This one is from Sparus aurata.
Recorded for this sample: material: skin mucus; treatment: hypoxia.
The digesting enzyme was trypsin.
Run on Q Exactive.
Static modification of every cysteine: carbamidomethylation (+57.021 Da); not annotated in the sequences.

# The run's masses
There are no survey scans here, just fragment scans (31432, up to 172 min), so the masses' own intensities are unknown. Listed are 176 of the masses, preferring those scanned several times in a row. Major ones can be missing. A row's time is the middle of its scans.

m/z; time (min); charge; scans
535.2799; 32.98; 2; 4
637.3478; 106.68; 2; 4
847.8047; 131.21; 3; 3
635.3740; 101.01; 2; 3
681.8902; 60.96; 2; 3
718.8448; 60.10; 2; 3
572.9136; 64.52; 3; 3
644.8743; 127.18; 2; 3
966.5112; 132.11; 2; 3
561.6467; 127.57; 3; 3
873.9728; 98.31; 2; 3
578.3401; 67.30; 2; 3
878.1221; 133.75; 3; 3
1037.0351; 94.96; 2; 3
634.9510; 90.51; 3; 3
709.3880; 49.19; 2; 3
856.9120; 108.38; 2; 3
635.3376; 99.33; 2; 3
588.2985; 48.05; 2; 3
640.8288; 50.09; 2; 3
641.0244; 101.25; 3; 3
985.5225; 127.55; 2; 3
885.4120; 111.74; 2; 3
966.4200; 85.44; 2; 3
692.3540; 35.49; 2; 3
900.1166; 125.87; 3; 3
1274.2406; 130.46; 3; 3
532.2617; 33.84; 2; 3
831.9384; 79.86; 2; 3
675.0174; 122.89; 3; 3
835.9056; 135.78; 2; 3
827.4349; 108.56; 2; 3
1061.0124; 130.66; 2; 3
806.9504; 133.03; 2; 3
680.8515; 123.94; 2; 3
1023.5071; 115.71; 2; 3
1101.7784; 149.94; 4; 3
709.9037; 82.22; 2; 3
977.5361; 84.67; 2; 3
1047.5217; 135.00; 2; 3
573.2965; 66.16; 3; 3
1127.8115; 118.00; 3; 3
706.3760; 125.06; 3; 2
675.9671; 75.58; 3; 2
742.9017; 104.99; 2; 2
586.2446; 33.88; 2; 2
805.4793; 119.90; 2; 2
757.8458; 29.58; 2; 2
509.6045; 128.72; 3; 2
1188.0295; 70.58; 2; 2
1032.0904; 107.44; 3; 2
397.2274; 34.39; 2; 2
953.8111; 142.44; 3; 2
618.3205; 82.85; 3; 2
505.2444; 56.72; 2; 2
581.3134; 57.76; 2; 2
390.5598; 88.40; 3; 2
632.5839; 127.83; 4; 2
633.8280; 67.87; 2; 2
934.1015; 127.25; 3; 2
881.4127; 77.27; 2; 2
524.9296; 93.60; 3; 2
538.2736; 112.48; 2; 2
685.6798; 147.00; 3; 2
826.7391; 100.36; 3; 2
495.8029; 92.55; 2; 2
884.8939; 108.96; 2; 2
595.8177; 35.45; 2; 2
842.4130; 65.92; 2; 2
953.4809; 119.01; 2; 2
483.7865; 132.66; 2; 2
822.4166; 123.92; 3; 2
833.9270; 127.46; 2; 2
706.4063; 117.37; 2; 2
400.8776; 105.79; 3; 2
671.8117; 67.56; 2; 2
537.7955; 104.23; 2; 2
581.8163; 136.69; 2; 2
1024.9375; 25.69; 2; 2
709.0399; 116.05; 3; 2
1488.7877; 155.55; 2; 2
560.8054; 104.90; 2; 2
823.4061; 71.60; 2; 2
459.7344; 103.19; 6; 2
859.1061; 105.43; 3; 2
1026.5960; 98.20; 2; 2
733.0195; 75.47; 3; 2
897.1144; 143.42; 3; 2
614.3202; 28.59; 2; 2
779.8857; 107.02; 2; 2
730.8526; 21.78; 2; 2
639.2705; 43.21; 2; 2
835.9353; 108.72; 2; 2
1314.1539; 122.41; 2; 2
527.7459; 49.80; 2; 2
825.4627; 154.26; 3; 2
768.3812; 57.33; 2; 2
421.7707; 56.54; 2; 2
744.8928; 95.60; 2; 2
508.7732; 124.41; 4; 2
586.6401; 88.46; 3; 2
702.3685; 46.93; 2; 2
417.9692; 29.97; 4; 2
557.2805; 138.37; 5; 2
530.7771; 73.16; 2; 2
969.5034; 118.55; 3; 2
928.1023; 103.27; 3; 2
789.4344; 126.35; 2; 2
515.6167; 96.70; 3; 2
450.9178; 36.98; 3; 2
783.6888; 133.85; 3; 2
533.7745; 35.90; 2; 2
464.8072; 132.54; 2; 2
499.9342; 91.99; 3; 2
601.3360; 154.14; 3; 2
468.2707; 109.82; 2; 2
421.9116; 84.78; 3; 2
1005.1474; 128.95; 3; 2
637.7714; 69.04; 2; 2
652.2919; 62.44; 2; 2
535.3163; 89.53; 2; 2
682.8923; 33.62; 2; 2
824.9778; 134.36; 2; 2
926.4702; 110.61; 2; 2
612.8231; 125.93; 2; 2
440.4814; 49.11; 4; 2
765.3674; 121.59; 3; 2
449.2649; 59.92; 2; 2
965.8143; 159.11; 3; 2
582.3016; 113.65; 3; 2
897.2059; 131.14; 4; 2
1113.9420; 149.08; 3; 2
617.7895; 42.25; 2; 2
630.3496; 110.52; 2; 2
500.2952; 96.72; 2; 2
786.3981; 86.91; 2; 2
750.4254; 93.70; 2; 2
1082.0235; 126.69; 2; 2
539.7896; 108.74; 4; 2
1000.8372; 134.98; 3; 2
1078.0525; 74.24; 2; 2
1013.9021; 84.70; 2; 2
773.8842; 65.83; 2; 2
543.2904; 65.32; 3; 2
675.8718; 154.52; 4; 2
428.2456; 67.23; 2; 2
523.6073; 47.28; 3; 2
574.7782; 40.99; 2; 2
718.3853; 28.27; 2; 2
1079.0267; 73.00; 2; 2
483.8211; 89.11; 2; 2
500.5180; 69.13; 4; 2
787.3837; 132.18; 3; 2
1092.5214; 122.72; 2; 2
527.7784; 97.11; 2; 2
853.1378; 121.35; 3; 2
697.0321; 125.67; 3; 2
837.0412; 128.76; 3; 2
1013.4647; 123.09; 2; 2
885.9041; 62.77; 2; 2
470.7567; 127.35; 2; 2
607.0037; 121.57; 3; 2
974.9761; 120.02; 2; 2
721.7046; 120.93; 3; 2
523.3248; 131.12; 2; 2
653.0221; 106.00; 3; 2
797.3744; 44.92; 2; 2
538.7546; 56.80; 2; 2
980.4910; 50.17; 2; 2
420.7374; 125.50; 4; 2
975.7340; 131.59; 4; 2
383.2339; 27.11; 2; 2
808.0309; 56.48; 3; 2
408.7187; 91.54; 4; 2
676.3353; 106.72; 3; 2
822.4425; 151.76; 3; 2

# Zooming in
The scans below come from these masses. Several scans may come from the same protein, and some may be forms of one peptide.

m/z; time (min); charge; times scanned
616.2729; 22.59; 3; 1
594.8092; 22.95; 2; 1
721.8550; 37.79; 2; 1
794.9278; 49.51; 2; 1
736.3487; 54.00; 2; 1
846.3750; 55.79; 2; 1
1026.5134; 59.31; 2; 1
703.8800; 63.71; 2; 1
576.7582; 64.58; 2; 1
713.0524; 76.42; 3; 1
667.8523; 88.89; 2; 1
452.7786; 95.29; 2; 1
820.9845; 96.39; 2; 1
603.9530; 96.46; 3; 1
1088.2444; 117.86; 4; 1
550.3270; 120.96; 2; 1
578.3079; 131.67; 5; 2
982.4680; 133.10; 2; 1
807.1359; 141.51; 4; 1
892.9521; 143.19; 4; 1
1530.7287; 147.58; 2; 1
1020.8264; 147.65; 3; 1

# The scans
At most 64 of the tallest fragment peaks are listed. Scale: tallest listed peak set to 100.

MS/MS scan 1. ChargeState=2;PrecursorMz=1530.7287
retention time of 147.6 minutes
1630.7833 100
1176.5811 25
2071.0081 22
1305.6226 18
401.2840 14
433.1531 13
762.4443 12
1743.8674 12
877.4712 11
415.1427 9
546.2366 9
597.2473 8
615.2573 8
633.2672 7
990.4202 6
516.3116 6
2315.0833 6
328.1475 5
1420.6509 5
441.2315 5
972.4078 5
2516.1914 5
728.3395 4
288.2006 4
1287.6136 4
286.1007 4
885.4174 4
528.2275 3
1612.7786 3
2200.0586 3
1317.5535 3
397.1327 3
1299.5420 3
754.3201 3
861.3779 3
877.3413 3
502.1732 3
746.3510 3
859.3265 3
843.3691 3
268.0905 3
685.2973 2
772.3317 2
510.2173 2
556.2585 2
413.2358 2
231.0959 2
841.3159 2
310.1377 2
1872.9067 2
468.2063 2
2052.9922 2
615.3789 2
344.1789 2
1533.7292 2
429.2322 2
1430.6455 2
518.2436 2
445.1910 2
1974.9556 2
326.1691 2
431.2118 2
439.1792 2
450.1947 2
Assigned peaks:
288.2006 y2 +IR
401.2840 y3 +I
516.3116 y4 +D
615.3789 y5 +V
762.4443 y6 +F
877.4712 y7 +D
1176.5811 y10 +PSD
1305.6226 y11 +E
1420.6509 y12 +D
1533.7292 y13 +L
1630.7833 y14 +P
1743.8674 y15 +I
1872.9067 y16 +E
2071.0081 y18 +PT
2200.0586 y19 +E
2315.0833 y20 +D
433.1531 b4
546.2366 b5 +I
633.2672 b6 +S
746.3510 b7 +L
861.3779 b8 +D
990.4202 b9 +E
1317.5535 b12 +PTE
1430.6455 b13 +I
1287.6136 y11-H2O
1612.7786 y14-H2O
2052.9922 y18-H2O
286.1007 b3-H2O
415.1427 b4-H2O
528.2275 b5-H2O
615.2573 b6-H2O
728.3395 b7-H2O
843.3691 b8-H2O
972.4078 b9-H2O
1299.5420 b12-H2O
518.2436 a5
231.0959 internal TE
310.1377 internal EPT-H2O
326.1691 internal PLD
328.1475 internal EPT
344.1789 internal TEI
429.2322 internal ISLD
431.2118 internal STEI
441.2315 internal PTEI
445.1910 internal SLDE
Ranking:
- DSTEISLDEPTEIPLDEPSDDFVDIIR: 99%

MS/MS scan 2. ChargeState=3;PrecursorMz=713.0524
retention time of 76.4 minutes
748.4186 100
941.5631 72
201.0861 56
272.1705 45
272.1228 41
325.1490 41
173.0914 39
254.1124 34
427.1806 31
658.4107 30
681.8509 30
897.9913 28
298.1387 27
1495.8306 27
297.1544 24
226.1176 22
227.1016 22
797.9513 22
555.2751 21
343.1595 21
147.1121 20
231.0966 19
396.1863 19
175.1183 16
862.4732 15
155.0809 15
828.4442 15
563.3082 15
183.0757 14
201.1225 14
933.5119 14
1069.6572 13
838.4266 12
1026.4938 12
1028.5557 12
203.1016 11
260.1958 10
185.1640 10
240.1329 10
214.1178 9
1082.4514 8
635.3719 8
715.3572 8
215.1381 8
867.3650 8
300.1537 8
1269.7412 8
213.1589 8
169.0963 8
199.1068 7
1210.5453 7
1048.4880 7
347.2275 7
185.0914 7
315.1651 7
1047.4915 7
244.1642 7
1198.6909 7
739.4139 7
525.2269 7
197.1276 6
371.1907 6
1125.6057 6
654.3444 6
Assigned peaks:
147.1121 y1 +K
260.1958 y2 +L
347.2275 y3 +S
658.4107 y6 +PLT
941.5631 y9 +PSV
1069.6572 y10 +K
1198.6909 y11 +E
1269.7412 y12 +A
635.3719 y12 2+
1495.8306 y14 +PE
748.4186 y14 2+
797.9513 y15 2+ +V
862.4732 y16 2+ +E
897.9913 y17 2+ +A
933.5119 y18 2+ +A
201.0861 b2 +EA
272.1228 b3 +A
343.1595 b4 +A
739.4139 y14-H2O 2+
183.0757 b2-H2O
254.1124 b3-H2O
325.1490 b4-H2O
396.1863 b5-H2O
525.2269 b6-H2O
173.0914 a2
315.1651 a4
185.0914 internal PS
197.1276 internal VP
199.1068 internal PE-CO
201.1225 internal SL
214.1178 internal AAA
215.1381 internal LT
227.1016 internal PE
298.1387 internal PEA
300.1537 internal AEV
371.1907 internal AAEV
427.1806 internal PEAE
555.2751 internal PEAEK
Ranking:
- EAAAAEVPEAEKPSVPLTSLK: 99%
Likely co-fragmented peptide: ADDPSLLENPDIK/2 at m/z 713.85, with y6 715.3572, y7 828.4442, y9 1028.5557, y10 1125.6057

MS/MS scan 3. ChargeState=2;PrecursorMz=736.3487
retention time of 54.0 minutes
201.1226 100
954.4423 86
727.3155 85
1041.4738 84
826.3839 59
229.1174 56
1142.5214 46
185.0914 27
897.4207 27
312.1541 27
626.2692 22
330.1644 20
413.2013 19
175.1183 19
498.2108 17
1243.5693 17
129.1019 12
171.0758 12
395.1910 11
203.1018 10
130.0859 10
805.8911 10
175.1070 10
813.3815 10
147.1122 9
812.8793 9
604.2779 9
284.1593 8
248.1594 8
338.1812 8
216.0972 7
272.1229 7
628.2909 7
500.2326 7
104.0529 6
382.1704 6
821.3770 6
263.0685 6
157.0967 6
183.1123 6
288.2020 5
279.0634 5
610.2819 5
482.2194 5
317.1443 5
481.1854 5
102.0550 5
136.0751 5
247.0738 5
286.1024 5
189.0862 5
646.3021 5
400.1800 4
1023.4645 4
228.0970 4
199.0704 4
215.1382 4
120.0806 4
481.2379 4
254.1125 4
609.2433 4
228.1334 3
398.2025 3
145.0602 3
Assigned peaks:
175.1183 y1 +R
338.1812 y2 +Y
498.2108 y3 +C
626.2692 y4 +Q
727.3155 y5 +T
826.3839 y6 +V
897.4207 y7 +A
954.4423 y8 +G
1041.4738 y9 +S
1142.5214 y10 +T
1243.5693 y11 +T
229.1174 b2 +DL
330.1644 b3 +T
646.3021 b7
481.1854 y3-NH3
609.2433 y4-NH3
1023.4645 y9-H2O
312.1541 b3-H2O
413.2013 b4-H2O
500.2326 b5-H2O
628.2909 b7-H2O
201.1226 a2
145.0602 internal SG
171.0758 internal TS-H2O
175.1070 internal TT-CO
185.0914 internal TT-H2O
189.0862 internal TS
203.1018 internal TT
215.1382 internal LT
216.0972 internal SGA
228.1334 internal GAV
317.1443 internal TSGA
136.0751 imm. Y
Ranking:
- DLTTSGAVTQCYR: 99%

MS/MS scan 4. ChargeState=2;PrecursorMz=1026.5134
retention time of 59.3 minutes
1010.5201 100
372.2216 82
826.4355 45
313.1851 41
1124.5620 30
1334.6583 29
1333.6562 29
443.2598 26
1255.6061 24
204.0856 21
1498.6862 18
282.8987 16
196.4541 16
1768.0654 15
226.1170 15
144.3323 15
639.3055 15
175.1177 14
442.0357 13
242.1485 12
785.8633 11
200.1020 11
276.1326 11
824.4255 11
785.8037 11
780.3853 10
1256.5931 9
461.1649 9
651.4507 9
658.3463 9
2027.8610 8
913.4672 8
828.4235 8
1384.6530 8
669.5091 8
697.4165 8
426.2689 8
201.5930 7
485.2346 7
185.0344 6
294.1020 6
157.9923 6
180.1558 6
Assigned peaks:
372.2216 y4
443.2598 y5 +A
658.3463 y7 +SQ
826.4355 y9 +PA
913.4672 y10 +S
1010.5201 y11 +P
1124.5620 y12 +N
1255.6061 y13 +M
1384.6530 y14 +E
1498.6862 y15 +N
313.1851 b3 +IAQ
426.2689 b4 +L
780.3853 b7-NH3
200.1020 internal AQ
226.1170 internal APG
242.1485 internal QL
485.2346 internal LQNE
Ranking:
- IAQLQNEMNPSPASQAPGAK: 99%

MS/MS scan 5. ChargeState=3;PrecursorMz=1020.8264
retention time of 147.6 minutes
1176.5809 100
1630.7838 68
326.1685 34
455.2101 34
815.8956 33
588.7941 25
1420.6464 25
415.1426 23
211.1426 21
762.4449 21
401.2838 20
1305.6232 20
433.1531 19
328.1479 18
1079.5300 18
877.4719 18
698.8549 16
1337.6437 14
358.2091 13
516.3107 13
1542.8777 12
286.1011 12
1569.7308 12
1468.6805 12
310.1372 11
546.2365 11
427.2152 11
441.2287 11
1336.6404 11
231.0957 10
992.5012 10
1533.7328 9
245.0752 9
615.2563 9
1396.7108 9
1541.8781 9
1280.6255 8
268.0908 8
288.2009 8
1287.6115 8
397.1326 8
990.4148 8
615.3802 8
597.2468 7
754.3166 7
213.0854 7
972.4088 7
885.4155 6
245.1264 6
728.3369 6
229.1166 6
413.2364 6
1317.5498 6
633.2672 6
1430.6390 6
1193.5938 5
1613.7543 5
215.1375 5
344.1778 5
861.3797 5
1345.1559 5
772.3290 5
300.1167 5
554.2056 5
The same neutral mass as scan 1, at another charge and at about the same time. The peaks in common include scan 1's y5, y6, y7, y10, y11, y12, y13 and y14.
Assigned peaks:
288.2009 y2 +IR
401.2838 y3 +I
516.3107 y4 +D
615.3802 y5 +V
762.4449 y6 +F
877.4719 y7 +D
992.5012 y8 +D
1079.5300 y9 +S
1176.5809 y10 +P
588.7941 y10 2+
1305.6232 y11 +E
1420.6464 y12 +D
1533.7328 y13 +L
1630.7838 y14 +P
815.8956 y14 2+
433.1531 b4
546.2365 b5 +I
633.2672 b6 +S
861.3797 b8 +LD
990.4148 b9 +E
1317.5498 b12 +PTE
1430.6390 b13 +I
1287.6115 y11-H2O
1613.7543 y14-NH3
286.1011 b3-H2O
415.1426 b4-H2O
615.2563 b6-H2O
728.3369 b7-H2O
972.4088 b9-H2O
211.1426 internal IP
213.0854 internal TE-H2O
229.1166 internal LD
231.0957 internal TE
245.0752 internal DE
300.1167 internal PSD
310.1372 internal EPT-H2O
326.1685 internal PLD
328.1479 internal EPT
344.1778 internal TEI
441.2287 internal PTEI
455.2101 internal LDEP
Ranking:
- DSTEISLDEPTEIPLDEPSDDFVDIIR: 90%

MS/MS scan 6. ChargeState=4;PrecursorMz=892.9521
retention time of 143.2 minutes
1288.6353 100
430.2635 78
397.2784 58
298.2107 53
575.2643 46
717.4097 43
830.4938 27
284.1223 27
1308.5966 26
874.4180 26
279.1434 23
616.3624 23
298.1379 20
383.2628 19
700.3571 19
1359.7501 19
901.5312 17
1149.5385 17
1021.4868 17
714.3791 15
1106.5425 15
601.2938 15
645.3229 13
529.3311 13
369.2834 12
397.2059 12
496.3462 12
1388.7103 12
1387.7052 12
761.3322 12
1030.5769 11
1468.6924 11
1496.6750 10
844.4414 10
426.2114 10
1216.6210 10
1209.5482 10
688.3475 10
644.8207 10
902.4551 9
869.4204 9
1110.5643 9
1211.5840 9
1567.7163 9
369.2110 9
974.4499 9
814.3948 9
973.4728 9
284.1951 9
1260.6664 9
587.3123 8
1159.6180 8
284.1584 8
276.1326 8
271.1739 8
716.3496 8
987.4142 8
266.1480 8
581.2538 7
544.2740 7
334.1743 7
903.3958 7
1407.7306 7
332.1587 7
Assigned peaks:
430.2635 y4
529.3311 y5 +V
616.3624 y6 +S
717.4097 y7 +T
830.4938 y8 +I
901.5312 y9 +A
1030.5769 y10 +E
1159.6180 y11 +E
1260.6664 y12 +T
1407.7306 y13 +F
700.3571 b8
814.3948 b10 +GG
1468.6924 b16
266.1480 internal SVP-H2O
284.1223 internal PAD
284.1584 internal SVP
298.1379 internal PAE
397.2059 internal PADI
544.2740 internal PADIF
581.2538 internal PAEPAD
645.3229 internal PADIFT
Ranking:
- AAGVSSNIGGPLQDSNPAEPADIFTEEAITSVPSVK: 90%
Likely co-fragmented peptide: FRCPEALFQPSFLGMESCGIHETTYNSIM[+15.9949]K/4 at m/z 892.41, with b6 761.3322, b7 874.4180, b8 1021.4868, b9 1149.5385

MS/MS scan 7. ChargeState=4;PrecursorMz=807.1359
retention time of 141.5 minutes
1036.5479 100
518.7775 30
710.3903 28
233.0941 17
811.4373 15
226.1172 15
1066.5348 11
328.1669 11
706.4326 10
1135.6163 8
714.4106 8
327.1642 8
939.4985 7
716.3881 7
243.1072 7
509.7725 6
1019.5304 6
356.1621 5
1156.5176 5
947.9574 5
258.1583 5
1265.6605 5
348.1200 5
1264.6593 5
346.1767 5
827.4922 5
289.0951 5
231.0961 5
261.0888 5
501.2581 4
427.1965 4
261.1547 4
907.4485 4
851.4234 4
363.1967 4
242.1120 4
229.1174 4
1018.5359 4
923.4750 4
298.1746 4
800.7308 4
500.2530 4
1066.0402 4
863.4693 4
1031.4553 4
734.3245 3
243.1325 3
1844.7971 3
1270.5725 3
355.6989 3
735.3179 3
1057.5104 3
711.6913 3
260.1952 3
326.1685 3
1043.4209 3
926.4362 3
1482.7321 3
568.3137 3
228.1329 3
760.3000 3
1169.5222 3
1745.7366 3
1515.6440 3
Assigned peaks:
363.1967 y3 +TSR
500.2530 y4 +H
710.3903 y6 +PL
355.6989 y6 2+
811.4373 y7 +T
939.4985 y8 +Q
1036.5479 y9 +P
518.7775 y9 2+
1135.6163 y10 +V
568.3137 y10 2+
1264.6593 y11 +E
1482.7321 y13 +SM
233.0941 b2 +MT
346.1767 b3 +I
1018.5359 y9-H2O
1019.5304 y9-NH3
509.7725 y9-H2O 2+
328.1669 b3-H2O
226.1172 internal PQ
228.1329 internal IN
229.1174 internal EV
231.0961 internal TE
243.1072 internal NQ
261.0888 internal ME
326.1685 internal EVP
327.1642 internal PQT
348.1200 internal SME
1265.6605 y11 iso1
Ranking:
- MTITEFMNHPWINQSMEVPQTPLHTSR: 90%

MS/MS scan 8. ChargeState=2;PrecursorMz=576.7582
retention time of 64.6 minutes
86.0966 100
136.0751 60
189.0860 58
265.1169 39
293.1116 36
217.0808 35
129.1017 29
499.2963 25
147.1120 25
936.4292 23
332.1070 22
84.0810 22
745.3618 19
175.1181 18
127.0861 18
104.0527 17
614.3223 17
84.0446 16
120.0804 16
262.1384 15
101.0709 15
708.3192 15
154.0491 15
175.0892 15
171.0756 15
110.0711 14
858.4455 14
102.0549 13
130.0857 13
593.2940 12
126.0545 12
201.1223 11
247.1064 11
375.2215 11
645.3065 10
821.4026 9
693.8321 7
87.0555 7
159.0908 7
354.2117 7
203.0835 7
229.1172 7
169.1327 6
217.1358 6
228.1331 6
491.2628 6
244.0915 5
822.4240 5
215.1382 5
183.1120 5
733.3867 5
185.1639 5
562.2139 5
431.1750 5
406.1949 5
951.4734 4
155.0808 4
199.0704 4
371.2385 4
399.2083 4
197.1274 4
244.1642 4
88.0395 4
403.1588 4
Assigned peaks:
147.1120 y1 +K
262.1384 y2 +D
375.2215 y3 +I
593.2940 y5 +SM
708.3192 y6 +D
821.4026 y7 +L
936.4292 y8 +D
217.0808 b2 +SE
332.1070 b3 +D
129.1017 y1-H2O
130.0857 y1-NH3
199.0704 b2-H2O
189.0860 a2
431.1750 internal DLDS
84.0446 imm. E-H2O
84.0810 imm. K-NH3
86.0966 imm. L/I
88.0395 imm. D
102.0549 imm. E
104.0527 imm. M
Ranking:
- SEDLDSMIDK: 99%
Likely co-fragmented peptide: YEIMDGAPVR/2 at m/z 575.78, with y1 175.1181, b2 293.1116, y3 371.2385, b3 406.1949, y5 499.2963, y6 614.3223, y7 745.3618, y8 858.4455

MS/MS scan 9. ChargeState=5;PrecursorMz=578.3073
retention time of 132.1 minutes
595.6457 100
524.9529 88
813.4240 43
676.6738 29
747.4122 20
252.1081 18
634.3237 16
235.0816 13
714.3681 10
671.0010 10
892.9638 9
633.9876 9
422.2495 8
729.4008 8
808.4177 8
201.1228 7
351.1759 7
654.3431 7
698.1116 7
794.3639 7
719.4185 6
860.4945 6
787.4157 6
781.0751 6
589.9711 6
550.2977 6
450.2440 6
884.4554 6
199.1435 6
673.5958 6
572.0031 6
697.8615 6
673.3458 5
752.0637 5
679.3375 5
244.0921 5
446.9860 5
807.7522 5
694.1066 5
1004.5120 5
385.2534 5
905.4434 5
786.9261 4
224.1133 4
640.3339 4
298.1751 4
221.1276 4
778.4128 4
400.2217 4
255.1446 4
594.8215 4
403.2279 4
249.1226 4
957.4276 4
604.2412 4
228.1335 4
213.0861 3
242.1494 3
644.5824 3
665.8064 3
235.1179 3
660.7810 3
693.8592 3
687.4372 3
Assigned peaks:
385.2534 y3 +LPR
400.2217 y6 2+ +REE
594.8215 y9 2+ +FLE
786.9261 y12 2+ +VRE
524.9529 y12 3+
892.9638 y14 2+ +PD
595.6457 y14 3+
633.9876 y15 3+ +D
676.6738 y16 3+ +Q
714.3681 y17 3+ +I
752.0637 y18 3+ +L
781.0751 y19 3+ +S
813.4240 y20 3+ +P
199.1435 b2 +VV
450.2440 b4 +NH
634.3237 b6 +PS
747.4122 b7 +L
860.4945 b8 +I
255.1446 y2-NH3
778.4128 y12-NH3 2+
884.4554 y14-NH3 2+
729.4008 b7-H2O
422.2495 a4
719.4185 a7
201.1228 internal SL
213.0861 internal DP
224.1133 internal NH-CO
235.1179 internal HP
242.1494 internal IQ
244.0921 internal QD
252.1081 internal NH
298.1751 internal PSL
351.1759 internal VNH
654.3431 internal PSLIQD
Ranking:
- VVNHPSLIQDPDVREFLEREELPR: 99%

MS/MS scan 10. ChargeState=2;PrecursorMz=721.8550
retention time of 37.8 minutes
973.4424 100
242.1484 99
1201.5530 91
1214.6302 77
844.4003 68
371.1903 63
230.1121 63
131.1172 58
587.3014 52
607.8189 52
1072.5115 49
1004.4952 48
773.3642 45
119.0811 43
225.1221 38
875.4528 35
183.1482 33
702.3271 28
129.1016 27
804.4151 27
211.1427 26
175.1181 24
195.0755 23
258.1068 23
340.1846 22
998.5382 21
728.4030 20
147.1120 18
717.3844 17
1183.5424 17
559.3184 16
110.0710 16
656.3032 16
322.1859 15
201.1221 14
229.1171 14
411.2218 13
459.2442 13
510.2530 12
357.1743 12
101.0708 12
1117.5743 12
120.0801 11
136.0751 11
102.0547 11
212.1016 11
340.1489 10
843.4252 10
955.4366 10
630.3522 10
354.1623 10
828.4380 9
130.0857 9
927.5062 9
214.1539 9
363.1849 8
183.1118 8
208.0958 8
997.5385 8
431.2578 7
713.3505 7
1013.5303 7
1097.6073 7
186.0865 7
Assigned peaks:
175.1181 y1 +R
322.1859 y2 +F
459.2442 y3 +H
587.3014 y4 +Q
702.3271 y5 +D
773.3642 y6 +A
844.4003 y7 +A
973.4424 y8 +E
1072.5115 y9 +V
1201.5530 y10 +E
242.1484 b2 +LQ
371.1903 b3 +E
955.4366 y8-H2O
1183.5424 y10-H2O
656.3032 y11-H2O 2+
225.1221 b2-NH3
354.1623 b3-NH3
214.1539 a2
201.1221 internal EV-CO
229.1171 internal EV
258.1068 internal QE
357.1743 internal QEV
101.0708 imm. Q
102.0547 imm. E
110.0710 imm. H
120.0801 imm. F
Ranking:
- LQEVEAADQHFR: 99%
Likely co-fragmented peptide: TQPLEASSAGAGNLK/2 at m/z 722.38, with y1 147.1120, b2 230.1121, y4 431.2578, y6 559.3184, y7 630.3522, y8 717.3844, y9 804.4151, y10 875.4528, y11 1004.4952, y12 1117.5743, y13 1214.6302

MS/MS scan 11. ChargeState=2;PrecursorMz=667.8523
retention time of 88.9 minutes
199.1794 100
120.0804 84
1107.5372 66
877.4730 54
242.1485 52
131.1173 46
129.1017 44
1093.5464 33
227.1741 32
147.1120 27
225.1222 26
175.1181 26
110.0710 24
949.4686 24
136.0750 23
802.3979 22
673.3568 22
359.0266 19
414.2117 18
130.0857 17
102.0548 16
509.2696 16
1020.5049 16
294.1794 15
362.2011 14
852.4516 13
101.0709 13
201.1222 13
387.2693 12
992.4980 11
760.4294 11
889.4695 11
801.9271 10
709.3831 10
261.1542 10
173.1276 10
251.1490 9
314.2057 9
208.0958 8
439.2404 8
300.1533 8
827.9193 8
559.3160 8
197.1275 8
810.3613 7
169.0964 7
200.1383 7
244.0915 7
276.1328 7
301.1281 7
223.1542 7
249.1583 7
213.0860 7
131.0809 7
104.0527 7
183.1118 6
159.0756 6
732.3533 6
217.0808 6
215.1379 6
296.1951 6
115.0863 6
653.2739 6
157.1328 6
Assigned peaks:
147.1120 y1 +K
261.1542 y2 +N
362.2011 y3 +T
509.2696 y4 +F
709.3831 y6 +SL
877.4730 y8 +PA
439.2404 y8 2+
992.4980 y9 +D
1093.5464 y10 +T
242.1485 b2 +LQ
129.1017 y1-H2O
130.0857 y1-NH3
225.1222 b2-NH3
101.0709 imm. Q
120.0804 imm. F
Ranking:
- LQTDPASLFTNK: 99%

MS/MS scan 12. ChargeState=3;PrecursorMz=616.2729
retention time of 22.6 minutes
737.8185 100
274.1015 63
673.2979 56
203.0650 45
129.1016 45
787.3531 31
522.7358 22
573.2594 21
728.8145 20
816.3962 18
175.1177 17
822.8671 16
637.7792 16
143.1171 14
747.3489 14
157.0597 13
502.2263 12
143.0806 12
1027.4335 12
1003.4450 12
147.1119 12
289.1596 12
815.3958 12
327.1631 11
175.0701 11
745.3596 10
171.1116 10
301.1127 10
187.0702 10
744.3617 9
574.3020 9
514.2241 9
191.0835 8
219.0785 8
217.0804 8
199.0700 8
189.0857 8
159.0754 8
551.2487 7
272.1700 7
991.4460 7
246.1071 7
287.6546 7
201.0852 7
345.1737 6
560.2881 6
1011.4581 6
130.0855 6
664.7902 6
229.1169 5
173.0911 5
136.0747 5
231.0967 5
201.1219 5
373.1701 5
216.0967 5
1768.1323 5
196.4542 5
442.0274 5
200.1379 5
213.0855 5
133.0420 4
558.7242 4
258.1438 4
Assigned peaks:
175.1177 y1 +R
289.1596 y2 +N
574.3020 y4 +RE
287.6546 y4 2+
522.7358 y8 2+
573.2594 y9 2+ +T
637.7792 y10 2+ +E
673.2979 y11 2+ +A
737.8185 y12 2+ +E
787.3531 y13 2+ +V
822.8671 y14 2+ +A
203.0650 b2 +SD
274.1015 b3 +A
373.1701 b4 +V
1027.4335 y8-NH3
514.2241 y8-NH3 2+
664.7902 y11-NH3 2+
728.8145 y12-H2O 2+
175.0701 a2
246.1071 a3
345.1737 a4
143.1171 internal AV-CO
159.0754 internal DA-CO
171.1116 internal AV
173.0911 internal EA-CO
187.0702 internal DA
201.0852 internal EA
201.1219 internal VE-CO
213.0855 internal ET-H2O
229.1169 internal VE
231.0967 internal ET
Ranking:
- SDAVEAETPEEDRENR: 99%

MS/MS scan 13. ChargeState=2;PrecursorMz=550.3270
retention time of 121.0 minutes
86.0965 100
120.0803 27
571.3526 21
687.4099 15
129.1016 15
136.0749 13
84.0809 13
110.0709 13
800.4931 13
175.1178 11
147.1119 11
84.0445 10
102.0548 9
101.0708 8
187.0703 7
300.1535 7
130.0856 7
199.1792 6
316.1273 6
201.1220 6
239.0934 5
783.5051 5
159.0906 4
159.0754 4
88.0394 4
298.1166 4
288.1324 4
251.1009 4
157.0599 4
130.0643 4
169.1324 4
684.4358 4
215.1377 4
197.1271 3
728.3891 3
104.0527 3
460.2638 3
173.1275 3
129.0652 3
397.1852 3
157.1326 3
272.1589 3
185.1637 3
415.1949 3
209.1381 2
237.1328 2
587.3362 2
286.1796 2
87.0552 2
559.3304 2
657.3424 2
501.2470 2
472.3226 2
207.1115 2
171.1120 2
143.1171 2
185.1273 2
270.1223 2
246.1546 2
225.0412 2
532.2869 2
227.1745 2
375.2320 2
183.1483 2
Assigned peaks:
175.1178 y1 +R
246.1546 y2 +A
472.3226 y4 +LL
687.4099 y6 +SQ
800.4931 y7 +I
187.0703 b2 +DA
300.1535 b3 +I
88.0394 a1
159.0754 a2
272.1589 a3
84.0445 imm. Q-NH3
86.0965 imm. L/I
101.0708 imm. Q
Ranking:
- DAIISQLLAR: 99%

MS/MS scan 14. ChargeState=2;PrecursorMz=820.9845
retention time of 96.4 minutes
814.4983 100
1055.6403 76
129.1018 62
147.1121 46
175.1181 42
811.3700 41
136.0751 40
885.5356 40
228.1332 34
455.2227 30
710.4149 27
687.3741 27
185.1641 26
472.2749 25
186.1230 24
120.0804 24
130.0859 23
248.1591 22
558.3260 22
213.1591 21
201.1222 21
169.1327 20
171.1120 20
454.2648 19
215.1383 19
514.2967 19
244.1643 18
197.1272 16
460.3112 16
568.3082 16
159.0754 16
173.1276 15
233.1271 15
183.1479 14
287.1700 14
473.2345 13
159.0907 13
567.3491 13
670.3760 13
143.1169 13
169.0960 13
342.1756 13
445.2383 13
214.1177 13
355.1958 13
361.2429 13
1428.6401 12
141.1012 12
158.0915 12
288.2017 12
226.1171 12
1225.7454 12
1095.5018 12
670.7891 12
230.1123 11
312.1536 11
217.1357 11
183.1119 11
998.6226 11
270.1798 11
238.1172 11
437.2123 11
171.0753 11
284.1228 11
Assigned peaks:
147.1121 y1 +K
248.1591 y2 +T
361.2429 y3 +I
460.3112 y4 +V
814.4983 y8
885.5356 y9 +A
998.6226 y10 +L
1055.6403 y11 +G
1225.7454 y13 +GI
171.1120 b2 +IG
473.2345 b6
129.1018 y1-H2O
130.0859 y1-NH3
455.2227 b6-H2O
568.3082 b7-H2O
143.1169 a2
244.1643 a3
445.2383 a6
226.1171 internal APG
228.1332 internal GGI
355.1958 internal PGTV
454.2648 internal PGTVV
567.3491 internal PGTVVI
Ranking:
- IGTSGGIGLAPGTVVITK: 99%

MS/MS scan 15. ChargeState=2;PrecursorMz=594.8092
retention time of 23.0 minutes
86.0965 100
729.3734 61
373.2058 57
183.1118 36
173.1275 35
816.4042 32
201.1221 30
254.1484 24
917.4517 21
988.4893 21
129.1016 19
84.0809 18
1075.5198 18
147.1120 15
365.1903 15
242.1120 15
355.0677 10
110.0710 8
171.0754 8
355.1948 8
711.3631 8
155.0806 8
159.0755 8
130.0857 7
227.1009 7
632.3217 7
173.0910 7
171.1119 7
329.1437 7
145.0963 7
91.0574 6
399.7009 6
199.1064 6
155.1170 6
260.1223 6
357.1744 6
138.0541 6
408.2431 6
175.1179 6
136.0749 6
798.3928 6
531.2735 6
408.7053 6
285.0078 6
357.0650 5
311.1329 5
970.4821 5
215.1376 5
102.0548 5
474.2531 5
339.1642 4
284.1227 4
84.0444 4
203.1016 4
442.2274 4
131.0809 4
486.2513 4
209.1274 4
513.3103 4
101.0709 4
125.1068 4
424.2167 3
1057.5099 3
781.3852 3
Assigned peaks:
147.1120 y1 +K
474.2531 y4 +TPE
531.2735 y5 +G
632.3217 y6 +T
729.3734 y7 +P
365.1903 y7 2+
408.7053 y8 2+ +S
917.4517 y9 +T
988.4893 y10 +A
1075.5198 y11 +S
201.1221 b2 +LS
373.2058 b4 +AT
816.4042 b9
129.1016 y1-H2O
130.0857 y1-NH3
711.3631 y7-H2O
399.7009 y8-H2O 2+
970.4821 y10-H2O
1057.5099 y11-H2O
183.1118 b2-H2O
254.1484 b3-H2O
355.1948 b4-H2O
442.2274 b5-H2O
798.3928 b9-H2O
173.1275 a2
131.0809 internal SA-CO
145.0963 internal AT-CO
155.0806 internal AT-H2O
159.0755 internal SA
171.1119 internal PT-CO
173.0910 internal AT
199.1064 internal PT
227.1009 internal PE
242.1120 internal SAT-H2O
260.1223 internal SAT
357.1744 internal ATSP
84.0444 imm. E-H2O
84.0809 imm. K-NH3
86.0965 imm. L/I
102.0548 imm. E
Ranking:
- LSATSPTGTPEK: 99%

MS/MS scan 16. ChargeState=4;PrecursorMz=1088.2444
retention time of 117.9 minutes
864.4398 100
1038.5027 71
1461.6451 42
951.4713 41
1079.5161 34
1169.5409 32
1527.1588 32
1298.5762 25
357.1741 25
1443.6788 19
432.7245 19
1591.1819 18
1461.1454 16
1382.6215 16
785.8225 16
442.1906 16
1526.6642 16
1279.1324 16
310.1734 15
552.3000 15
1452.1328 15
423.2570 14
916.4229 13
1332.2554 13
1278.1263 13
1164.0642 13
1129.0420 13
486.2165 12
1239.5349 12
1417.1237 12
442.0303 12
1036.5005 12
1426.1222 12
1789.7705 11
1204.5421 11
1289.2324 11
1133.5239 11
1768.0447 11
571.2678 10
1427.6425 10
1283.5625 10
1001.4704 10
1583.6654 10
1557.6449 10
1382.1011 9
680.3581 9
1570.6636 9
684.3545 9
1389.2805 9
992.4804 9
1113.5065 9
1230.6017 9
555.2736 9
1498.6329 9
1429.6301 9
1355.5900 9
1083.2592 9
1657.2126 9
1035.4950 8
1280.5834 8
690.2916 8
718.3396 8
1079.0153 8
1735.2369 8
Assigned peaks:
310.1734 y2 +YK
423.2570 y3 +L
552.3000 y4 +E
680.3581 y5 +Q
864.4398 y7 +PS
432.7245 y7 2+
951.4713 y8 +S
1038.5027 y9 +S
1169.5409 y10 +M
1298.5762 y11 +E
1429.6301 y12 +M
1355.5900 y37 3+
357.1741 b4
486.2165 b5 +E
1382.6215 b13
1382.1011 b26 2+
1461.1454 b28 2+ +SA
1526.6642 b29 2+ +M
1591.1819 b30 2+ +E
1280.5834 y11-H2O
1570.6636 y14-NH3
1417.1237 b27-NH3 2+
1452.1328 b28-H2O 2+
1735.2369 b33-NH3 2+
442.1906 internal PSQE
555.2736 internal PSQEL
718.3396 internal PSQELY
1461.6451 b28 2+ iso1
1527.1588 b29 2+ iso1
Ranking:
- DAVAEQLDGDRPDDGAESVLIEHQSDSAMEMSSPSQELYK: 90%

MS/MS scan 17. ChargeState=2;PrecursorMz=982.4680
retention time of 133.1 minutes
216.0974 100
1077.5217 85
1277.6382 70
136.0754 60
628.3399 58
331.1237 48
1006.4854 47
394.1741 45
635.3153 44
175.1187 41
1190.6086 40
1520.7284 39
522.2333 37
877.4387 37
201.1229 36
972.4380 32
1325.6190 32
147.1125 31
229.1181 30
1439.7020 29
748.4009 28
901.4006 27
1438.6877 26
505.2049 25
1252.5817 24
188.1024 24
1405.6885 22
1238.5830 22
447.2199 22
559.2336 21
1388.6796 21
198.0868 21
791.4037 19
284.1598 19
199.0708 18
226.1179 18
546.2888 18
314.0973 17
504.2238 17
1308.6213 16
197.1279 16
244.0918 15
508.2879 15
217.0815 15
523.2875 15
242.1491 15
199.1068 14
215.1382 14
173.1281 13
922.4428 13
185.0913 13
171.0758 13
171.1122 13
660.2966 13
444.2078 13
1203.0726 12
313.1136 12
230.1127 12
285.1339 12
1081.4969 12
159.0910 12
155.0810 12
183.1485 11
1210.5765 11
Assigned peaks:
147.1125 y1 +K
394.1741 y3 +CS
522.2333 y4 +Q
635.3153 y5 +L
748.4009 y6 +L
877.4387 y7 +E
1006.4854 y8 +E
1077.5217 y9 +A
1190.6086 y10 +L
1277.6382 y11 +S
1405.6885 y12 +Q
1520.7284 y13 +D
216.0974 b2 +NT
331.1237 b3 +D
444.2078 b4 +L
559.2336 b5 +D
504.2238 y4-H2O
505.2049 y4-NH3
1388.6796 y12-NH3
198.0868 b2-H2O
199.0708 b2-NH3
313.1136 b3-H2O
314.0973 b3-NH3
188.1024 a2
173.1281 internal SL-CO
201.1229 internal SL
217.0815 internal TD
229.1181 internal DL
242.1491 internal LQ
244.0918 internal DQ
Ranking:
- NTDLDQSLAEELLQCSK: 99%

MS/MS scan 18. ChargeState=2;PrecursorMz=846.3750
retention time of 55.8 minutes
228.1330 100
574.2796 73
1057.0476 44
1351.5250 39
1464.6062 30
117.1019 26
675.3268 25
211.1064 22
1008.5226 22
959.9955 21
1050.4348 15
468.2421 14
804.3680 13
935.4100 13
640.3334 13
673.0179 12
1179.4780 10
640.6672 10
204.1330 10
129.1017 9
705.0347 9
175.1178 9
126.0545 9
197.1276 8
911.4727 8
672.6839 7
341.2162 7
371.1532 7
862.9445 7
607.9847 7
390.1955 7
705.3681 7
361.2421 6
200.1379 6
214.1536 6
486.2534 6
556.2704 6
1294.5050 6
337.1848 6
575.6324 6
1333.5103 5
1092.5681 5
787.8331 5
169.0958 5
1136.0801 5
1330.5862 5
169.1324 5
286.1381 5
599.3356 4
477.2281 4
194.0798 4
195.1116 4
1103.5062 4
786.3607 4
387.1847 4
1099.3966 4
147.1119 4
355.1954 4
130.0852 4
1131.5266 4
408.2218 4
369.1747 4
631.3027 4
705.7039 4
Assigned peaks:
147.1119 y1 +K
204.1330 y2 +G
390.1955 y4 +GE
477.2281 y5 +S
574.2796 y6 +P
675.3268 y7 +T
804.3680 y8 +E
935.4100 y9 +M
1050.4348 y10 +D
1179.4780 y11 +E
1294.5050 y12 +D
1351.5250 y13 +G
1464.6062 y14 +I
228.1330 b2 +VQ
341.2162 b3 +I
129.1017 y1-H2O
130.0852 y1-NH3
556.2704 y6-H2O
786.3607 y8-H2O
1333.5103 y13-H2O
787.8331 y15-H2O 2+
211.1064 b2-NH3
200.1379 a2
286.1381 internal IGD
371.1532 internal PSGE
Ranking:
- VQIGDEDMETPSGEGK: 99%

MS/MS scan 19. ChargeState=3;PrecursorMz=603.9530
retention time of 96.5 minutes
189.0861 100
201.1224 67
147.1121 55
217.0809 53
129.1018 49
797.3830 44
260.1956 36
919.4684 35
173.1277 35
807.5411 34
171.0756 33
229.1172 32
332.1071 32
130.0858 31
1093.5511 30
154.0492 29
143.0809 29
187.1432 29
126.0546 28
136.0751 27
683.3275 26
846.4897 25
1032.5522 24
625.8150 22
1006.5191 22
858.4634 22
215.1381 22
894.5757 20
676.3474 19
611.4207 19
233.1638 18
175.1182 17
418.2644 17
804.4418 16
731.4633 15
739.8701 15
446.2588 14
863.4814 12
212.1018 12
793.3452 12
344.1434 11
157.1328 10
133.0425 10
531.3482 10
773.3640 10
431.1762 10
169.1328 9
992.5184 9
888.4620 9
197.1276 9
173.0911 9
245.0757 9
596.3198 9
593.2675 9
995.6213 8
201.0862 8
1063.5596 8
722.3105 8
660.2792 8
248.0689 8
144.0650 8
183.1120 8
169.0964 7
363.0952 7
Against scan 8, this peptide measures about 657.34 Da heavier. Shared peaks include that scan's b2, b3 and y1. Moved by the same mass: that scan's y2 to 919.4684 (y8 here), y3 to 1032.5522 (y9 here).
Assigned peaks:
147.1121 y1 +K
260.1956 y2 +I
446.2588 y4 +GE
676.3474 y6 +TE
804.4418 y7 +K
919.4684 y8 +D
1032.5522 y9 +I
625.8150 y11 2+ +SM
683.3275 y12 2+ +D
739.8701 y13 2+ +L
797.3830 y14 2+ +D
217.0809 b2 +SE
332.1071 b3 +D
129.1018 y1-H2O
130.0858 y1-NH3
189.0861 a2
344.1434 internal DLD
431.1762 internal DLDS
Ranking:
- SEDLDSMIDKTEGEIK: 99%

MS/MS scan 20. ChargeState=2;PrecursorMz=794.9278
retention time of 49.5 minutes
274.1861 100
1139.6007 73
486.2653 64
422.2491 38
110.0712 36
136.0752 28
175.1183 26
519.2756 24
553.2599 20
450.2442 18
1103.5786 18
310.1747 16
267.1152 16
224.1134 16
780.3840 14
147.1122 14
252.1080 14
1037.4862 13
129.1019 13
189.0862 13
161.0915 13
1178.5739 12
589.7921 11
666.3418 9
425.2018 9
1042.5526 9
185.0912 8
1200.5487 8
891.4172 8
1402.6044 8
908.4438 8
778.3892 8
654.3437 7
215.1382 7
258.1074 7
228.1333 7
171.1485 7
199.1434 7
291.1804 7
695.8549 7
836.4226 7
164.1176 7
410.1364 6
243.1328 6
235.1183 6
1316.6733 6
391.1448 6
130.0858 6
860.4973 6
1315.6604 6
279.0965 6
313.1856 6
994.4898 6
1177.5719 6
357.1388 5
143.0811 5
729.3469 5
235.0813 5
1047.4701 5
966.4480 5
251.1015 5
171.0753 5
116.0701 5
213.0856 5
Against scan 9, the neutral mass is about 1298.66 Da lighter. Recurring here: scan 9's b2, b4 and b8.
Assigned peaks:
175.1183 y1 +R
274.1861 y2 +V
486.2653 y4 +PD
729.3469 y6 +QD
1042.5526 y9 +SLI
1139.6007 y10 +P
695.8549 y12 2+ +NH
199.1434 b2 +VV
313.1856 b3 +N
450.2442 b4 +H
860.4973 b8
1103.5786 b10 +QD
1315.6604 b12 +PD
171.1485 a2
422.2491 a4
185.0912 internal PS
213.0856 internal DP
224.1134 internal NH-CO
235.1183 internal HP
252.1080 internal NH
654.3437 internal PSLIQD
110.0712 imm. H
1316.6733 b12 iso1
Ranking:
- VVNHPSLIQDPDVR: 99%
Likely co-fragmented peptide: TSSDYEQNLGADYK/2 at m/z 795.85, with y1 147.1122, b2 189.0862, y2 310.1747, b4 391.1448, y3 425.2018, y5 553.2599, y6 666.3418, y7 780.3840, y8 908.4438, y9 1037.4862, y10 1200.5487, y12 1402.6044

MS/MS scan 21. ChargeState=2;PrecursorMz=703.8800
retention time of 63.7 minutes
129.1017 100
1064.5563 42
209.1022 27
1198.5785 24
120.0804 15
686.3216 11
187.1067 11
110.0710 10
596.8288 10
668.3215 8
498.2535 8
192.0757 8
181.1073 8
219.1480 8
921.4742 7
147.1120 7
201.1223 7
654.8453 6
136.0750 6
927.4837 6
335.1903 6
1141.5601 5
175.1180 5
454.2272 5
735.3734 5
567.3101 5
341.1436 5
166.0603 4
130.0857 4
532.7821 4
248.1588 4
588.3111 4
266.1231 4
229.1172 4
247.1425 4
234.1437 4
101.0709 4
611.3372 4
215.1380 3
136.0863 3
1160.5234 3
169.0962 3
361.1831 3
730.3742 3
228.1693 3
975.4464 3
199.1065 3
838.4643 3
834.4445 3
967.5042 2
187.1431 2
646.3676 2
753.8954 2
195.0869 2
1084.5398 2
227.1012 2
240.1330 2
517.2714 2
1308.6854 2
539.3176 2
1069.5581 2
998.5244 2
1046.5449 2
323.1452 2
Assigned peaks:
147.1120 y1 +K
248.1588 y2 +T
335.1903 y3 +S
498.2535 y4 +Y
611.3372 y5 +L
838.4643 y7 +NL
967.5042 y8 +E
1064.5563 y9 +P
532.7821 y9 2+
596.8288 y10 2+ +K
646.3676 y11 2+ +V
129.1017 y1-H2O
130.0857 y1-NH3
1046.5449 y9-H2O
588.3111 y10-NH3 2+
187.1067 a2
341.1436 internal PEN
454.2272 internal PENL
567.3101 internal PENLL
730.3742 internal PENLLY
136.0750 imm. Y
Ranking:
- DVKPENLLYSTK: 99%

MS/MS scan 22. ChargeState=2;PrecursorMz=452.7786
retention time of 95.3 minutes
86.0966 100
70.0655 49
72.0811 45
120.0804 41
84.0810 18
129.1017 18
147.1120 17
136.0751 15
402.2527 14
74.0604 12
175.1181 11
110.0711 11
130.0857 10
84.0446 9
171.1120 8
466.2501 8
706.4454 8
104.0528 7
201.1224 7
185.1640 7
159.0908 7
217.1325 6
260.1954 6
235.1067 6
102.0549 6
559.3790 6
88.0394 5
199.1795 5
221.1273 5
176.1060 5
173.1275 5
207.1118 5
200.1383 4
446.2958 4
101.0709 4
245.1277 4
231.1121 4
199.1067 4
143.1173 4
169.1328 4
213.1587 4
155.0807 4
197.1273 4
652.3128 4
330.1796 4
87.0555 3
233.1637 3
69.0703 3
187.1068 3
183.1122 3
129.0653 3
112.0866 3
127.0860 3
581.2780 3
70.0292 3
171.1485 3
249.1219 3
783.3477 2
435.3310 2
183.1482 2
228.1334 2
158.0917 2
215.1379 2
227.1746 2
Assigned peaks:
147.1120 y1 +K
260.1954 y2 +L
446.2958 y4 +SV
559.3790 y5 +L
706.4454 y6 +F
402.2527 y7 2+ +P
199.1067 b2 +TP
129.1017 y1-H2O
130.0857 y1-NH3
215.1379 y4-NH3 2+
74.0604 a1
171.1120 a2
173.1275 internal LS-CO
183.1122 internal LS-H2O
185.1640 internal VL-CO
187.1068 internal SV
201.1224 internal LS
213.1587 internal VL
217.1325 internal PF-CO
245.1277 internal PF
70.0655 imm. P
72.0811 imm. V
84.0810 imm. K-NH3
86.0966 imm. L/I
120.0804 imm. F
Ranking:
- TPFLSVLK: 99%

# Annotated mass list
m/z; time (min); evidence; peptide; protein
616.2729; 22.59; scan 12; SDAVEAETPEEDRENR; RBM27
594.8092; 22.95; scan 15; LSATSPTGTPEK; EPB41L1
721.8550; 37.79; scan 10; LQEVEAADQHFR; SNX1
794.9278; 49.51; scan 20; VVNHPSLIQDPDVR; SNX1
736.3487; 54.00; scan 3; DLTTSGAVTQCYR; RPL18A
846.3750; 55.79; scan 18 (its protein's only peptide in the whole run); VQIGDEDMETPSGEGK; Sp3b transcription factor (A0A671YJP7) (rests on one peptide)
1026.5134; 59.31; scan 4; IAQLQNEMNPSPASQAPGAK; RBM27
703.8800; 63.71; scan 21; DVKPENLLYSTK; MAPKAPK2
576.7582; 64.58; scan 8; SEDLDSMIDK; SMC3
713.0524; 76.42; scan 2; EAAAAEVPEAEKPSVPLTSLK; lima1a
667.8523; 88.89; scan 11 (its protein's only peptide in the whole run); LQTDPASLFTNK; NAT1 (rests on one peptide)
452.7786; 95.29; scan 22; TPFLSVLK; GNL1
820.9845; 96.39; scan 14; IGTSGGIGLAPGTVVITK; a variant or close relative of UPP1
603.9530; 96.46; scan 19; SEDLDSMIDKTEGEIK; SMC3
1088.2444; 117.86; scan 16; DAVAEQLDGDRPDDGAESVLIEHQSDSAMEMSSPSQELYK; GNL1
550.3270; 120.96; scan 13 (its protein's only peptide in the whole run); DAIISQLLAR; Sterile alpha motif domain-containing protein 9-like (A0A671XS66) (rests on one peptide)
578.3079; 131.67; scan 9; VVNHPSLIQDPDVREFLEREELPR; SNX1
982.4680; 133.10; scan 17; NTDLDQSLAEELLQCSK; UPP1
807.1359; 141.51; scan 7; MTITEFMNHPWINQSMEVPQTPLHTSR; MAPKAPK2
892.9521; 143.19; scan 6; AAGVSSNIGGPLQDSNPAEPADIFTEEAITSVPSVK; SNX1
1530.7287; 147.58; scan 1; DSTEISLDEPTEIPLDEPSDDFVDIIR; SNX1
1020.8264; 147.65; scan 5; DSTEISLDEPTEIPLDEPSDDFVDIIR; SNX1

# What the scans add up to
- Scans 1, 5, 6, 9, 10 and 20: 5 peptides of Sorting nexin-1 (SNX1, A0A671VPE9). These scans cover residues 128-154, 316-351, 538-561 and 602-613 of its 811 residues.
- Scans 4 and 12: 2 peptides of RNA binding motif protein 27 (RBM27, A0A671UY20). These scans cover residues 98-113 and 811-830 of its 1058 residues.
- Scans 7 and 21: 2 peptides of non-specific serine/threonine protein kinase (MAPKAPK2, A0A671UNR9). These scans cover residues 173-184 and 301-327 of its 389 residues.
- Scans 8 and 19: 2 peptides of Structural maintenance of chromosomes protein (SMC3, A0A671VZ42). These scans cover residues 880-895 of its 1217 residues.
- Scans 14 and 17: 2 peptides of Uridine phosphorylase (UPP1, A0A671WNN4) or of its close relatives.
- Scans 16 and 22: 2 peptides of Guanine nucleotide-binding protein-like 1 (GNL1, A0A671YG01). These scans cover residues 312-351 and 445-452 of its 617 residues.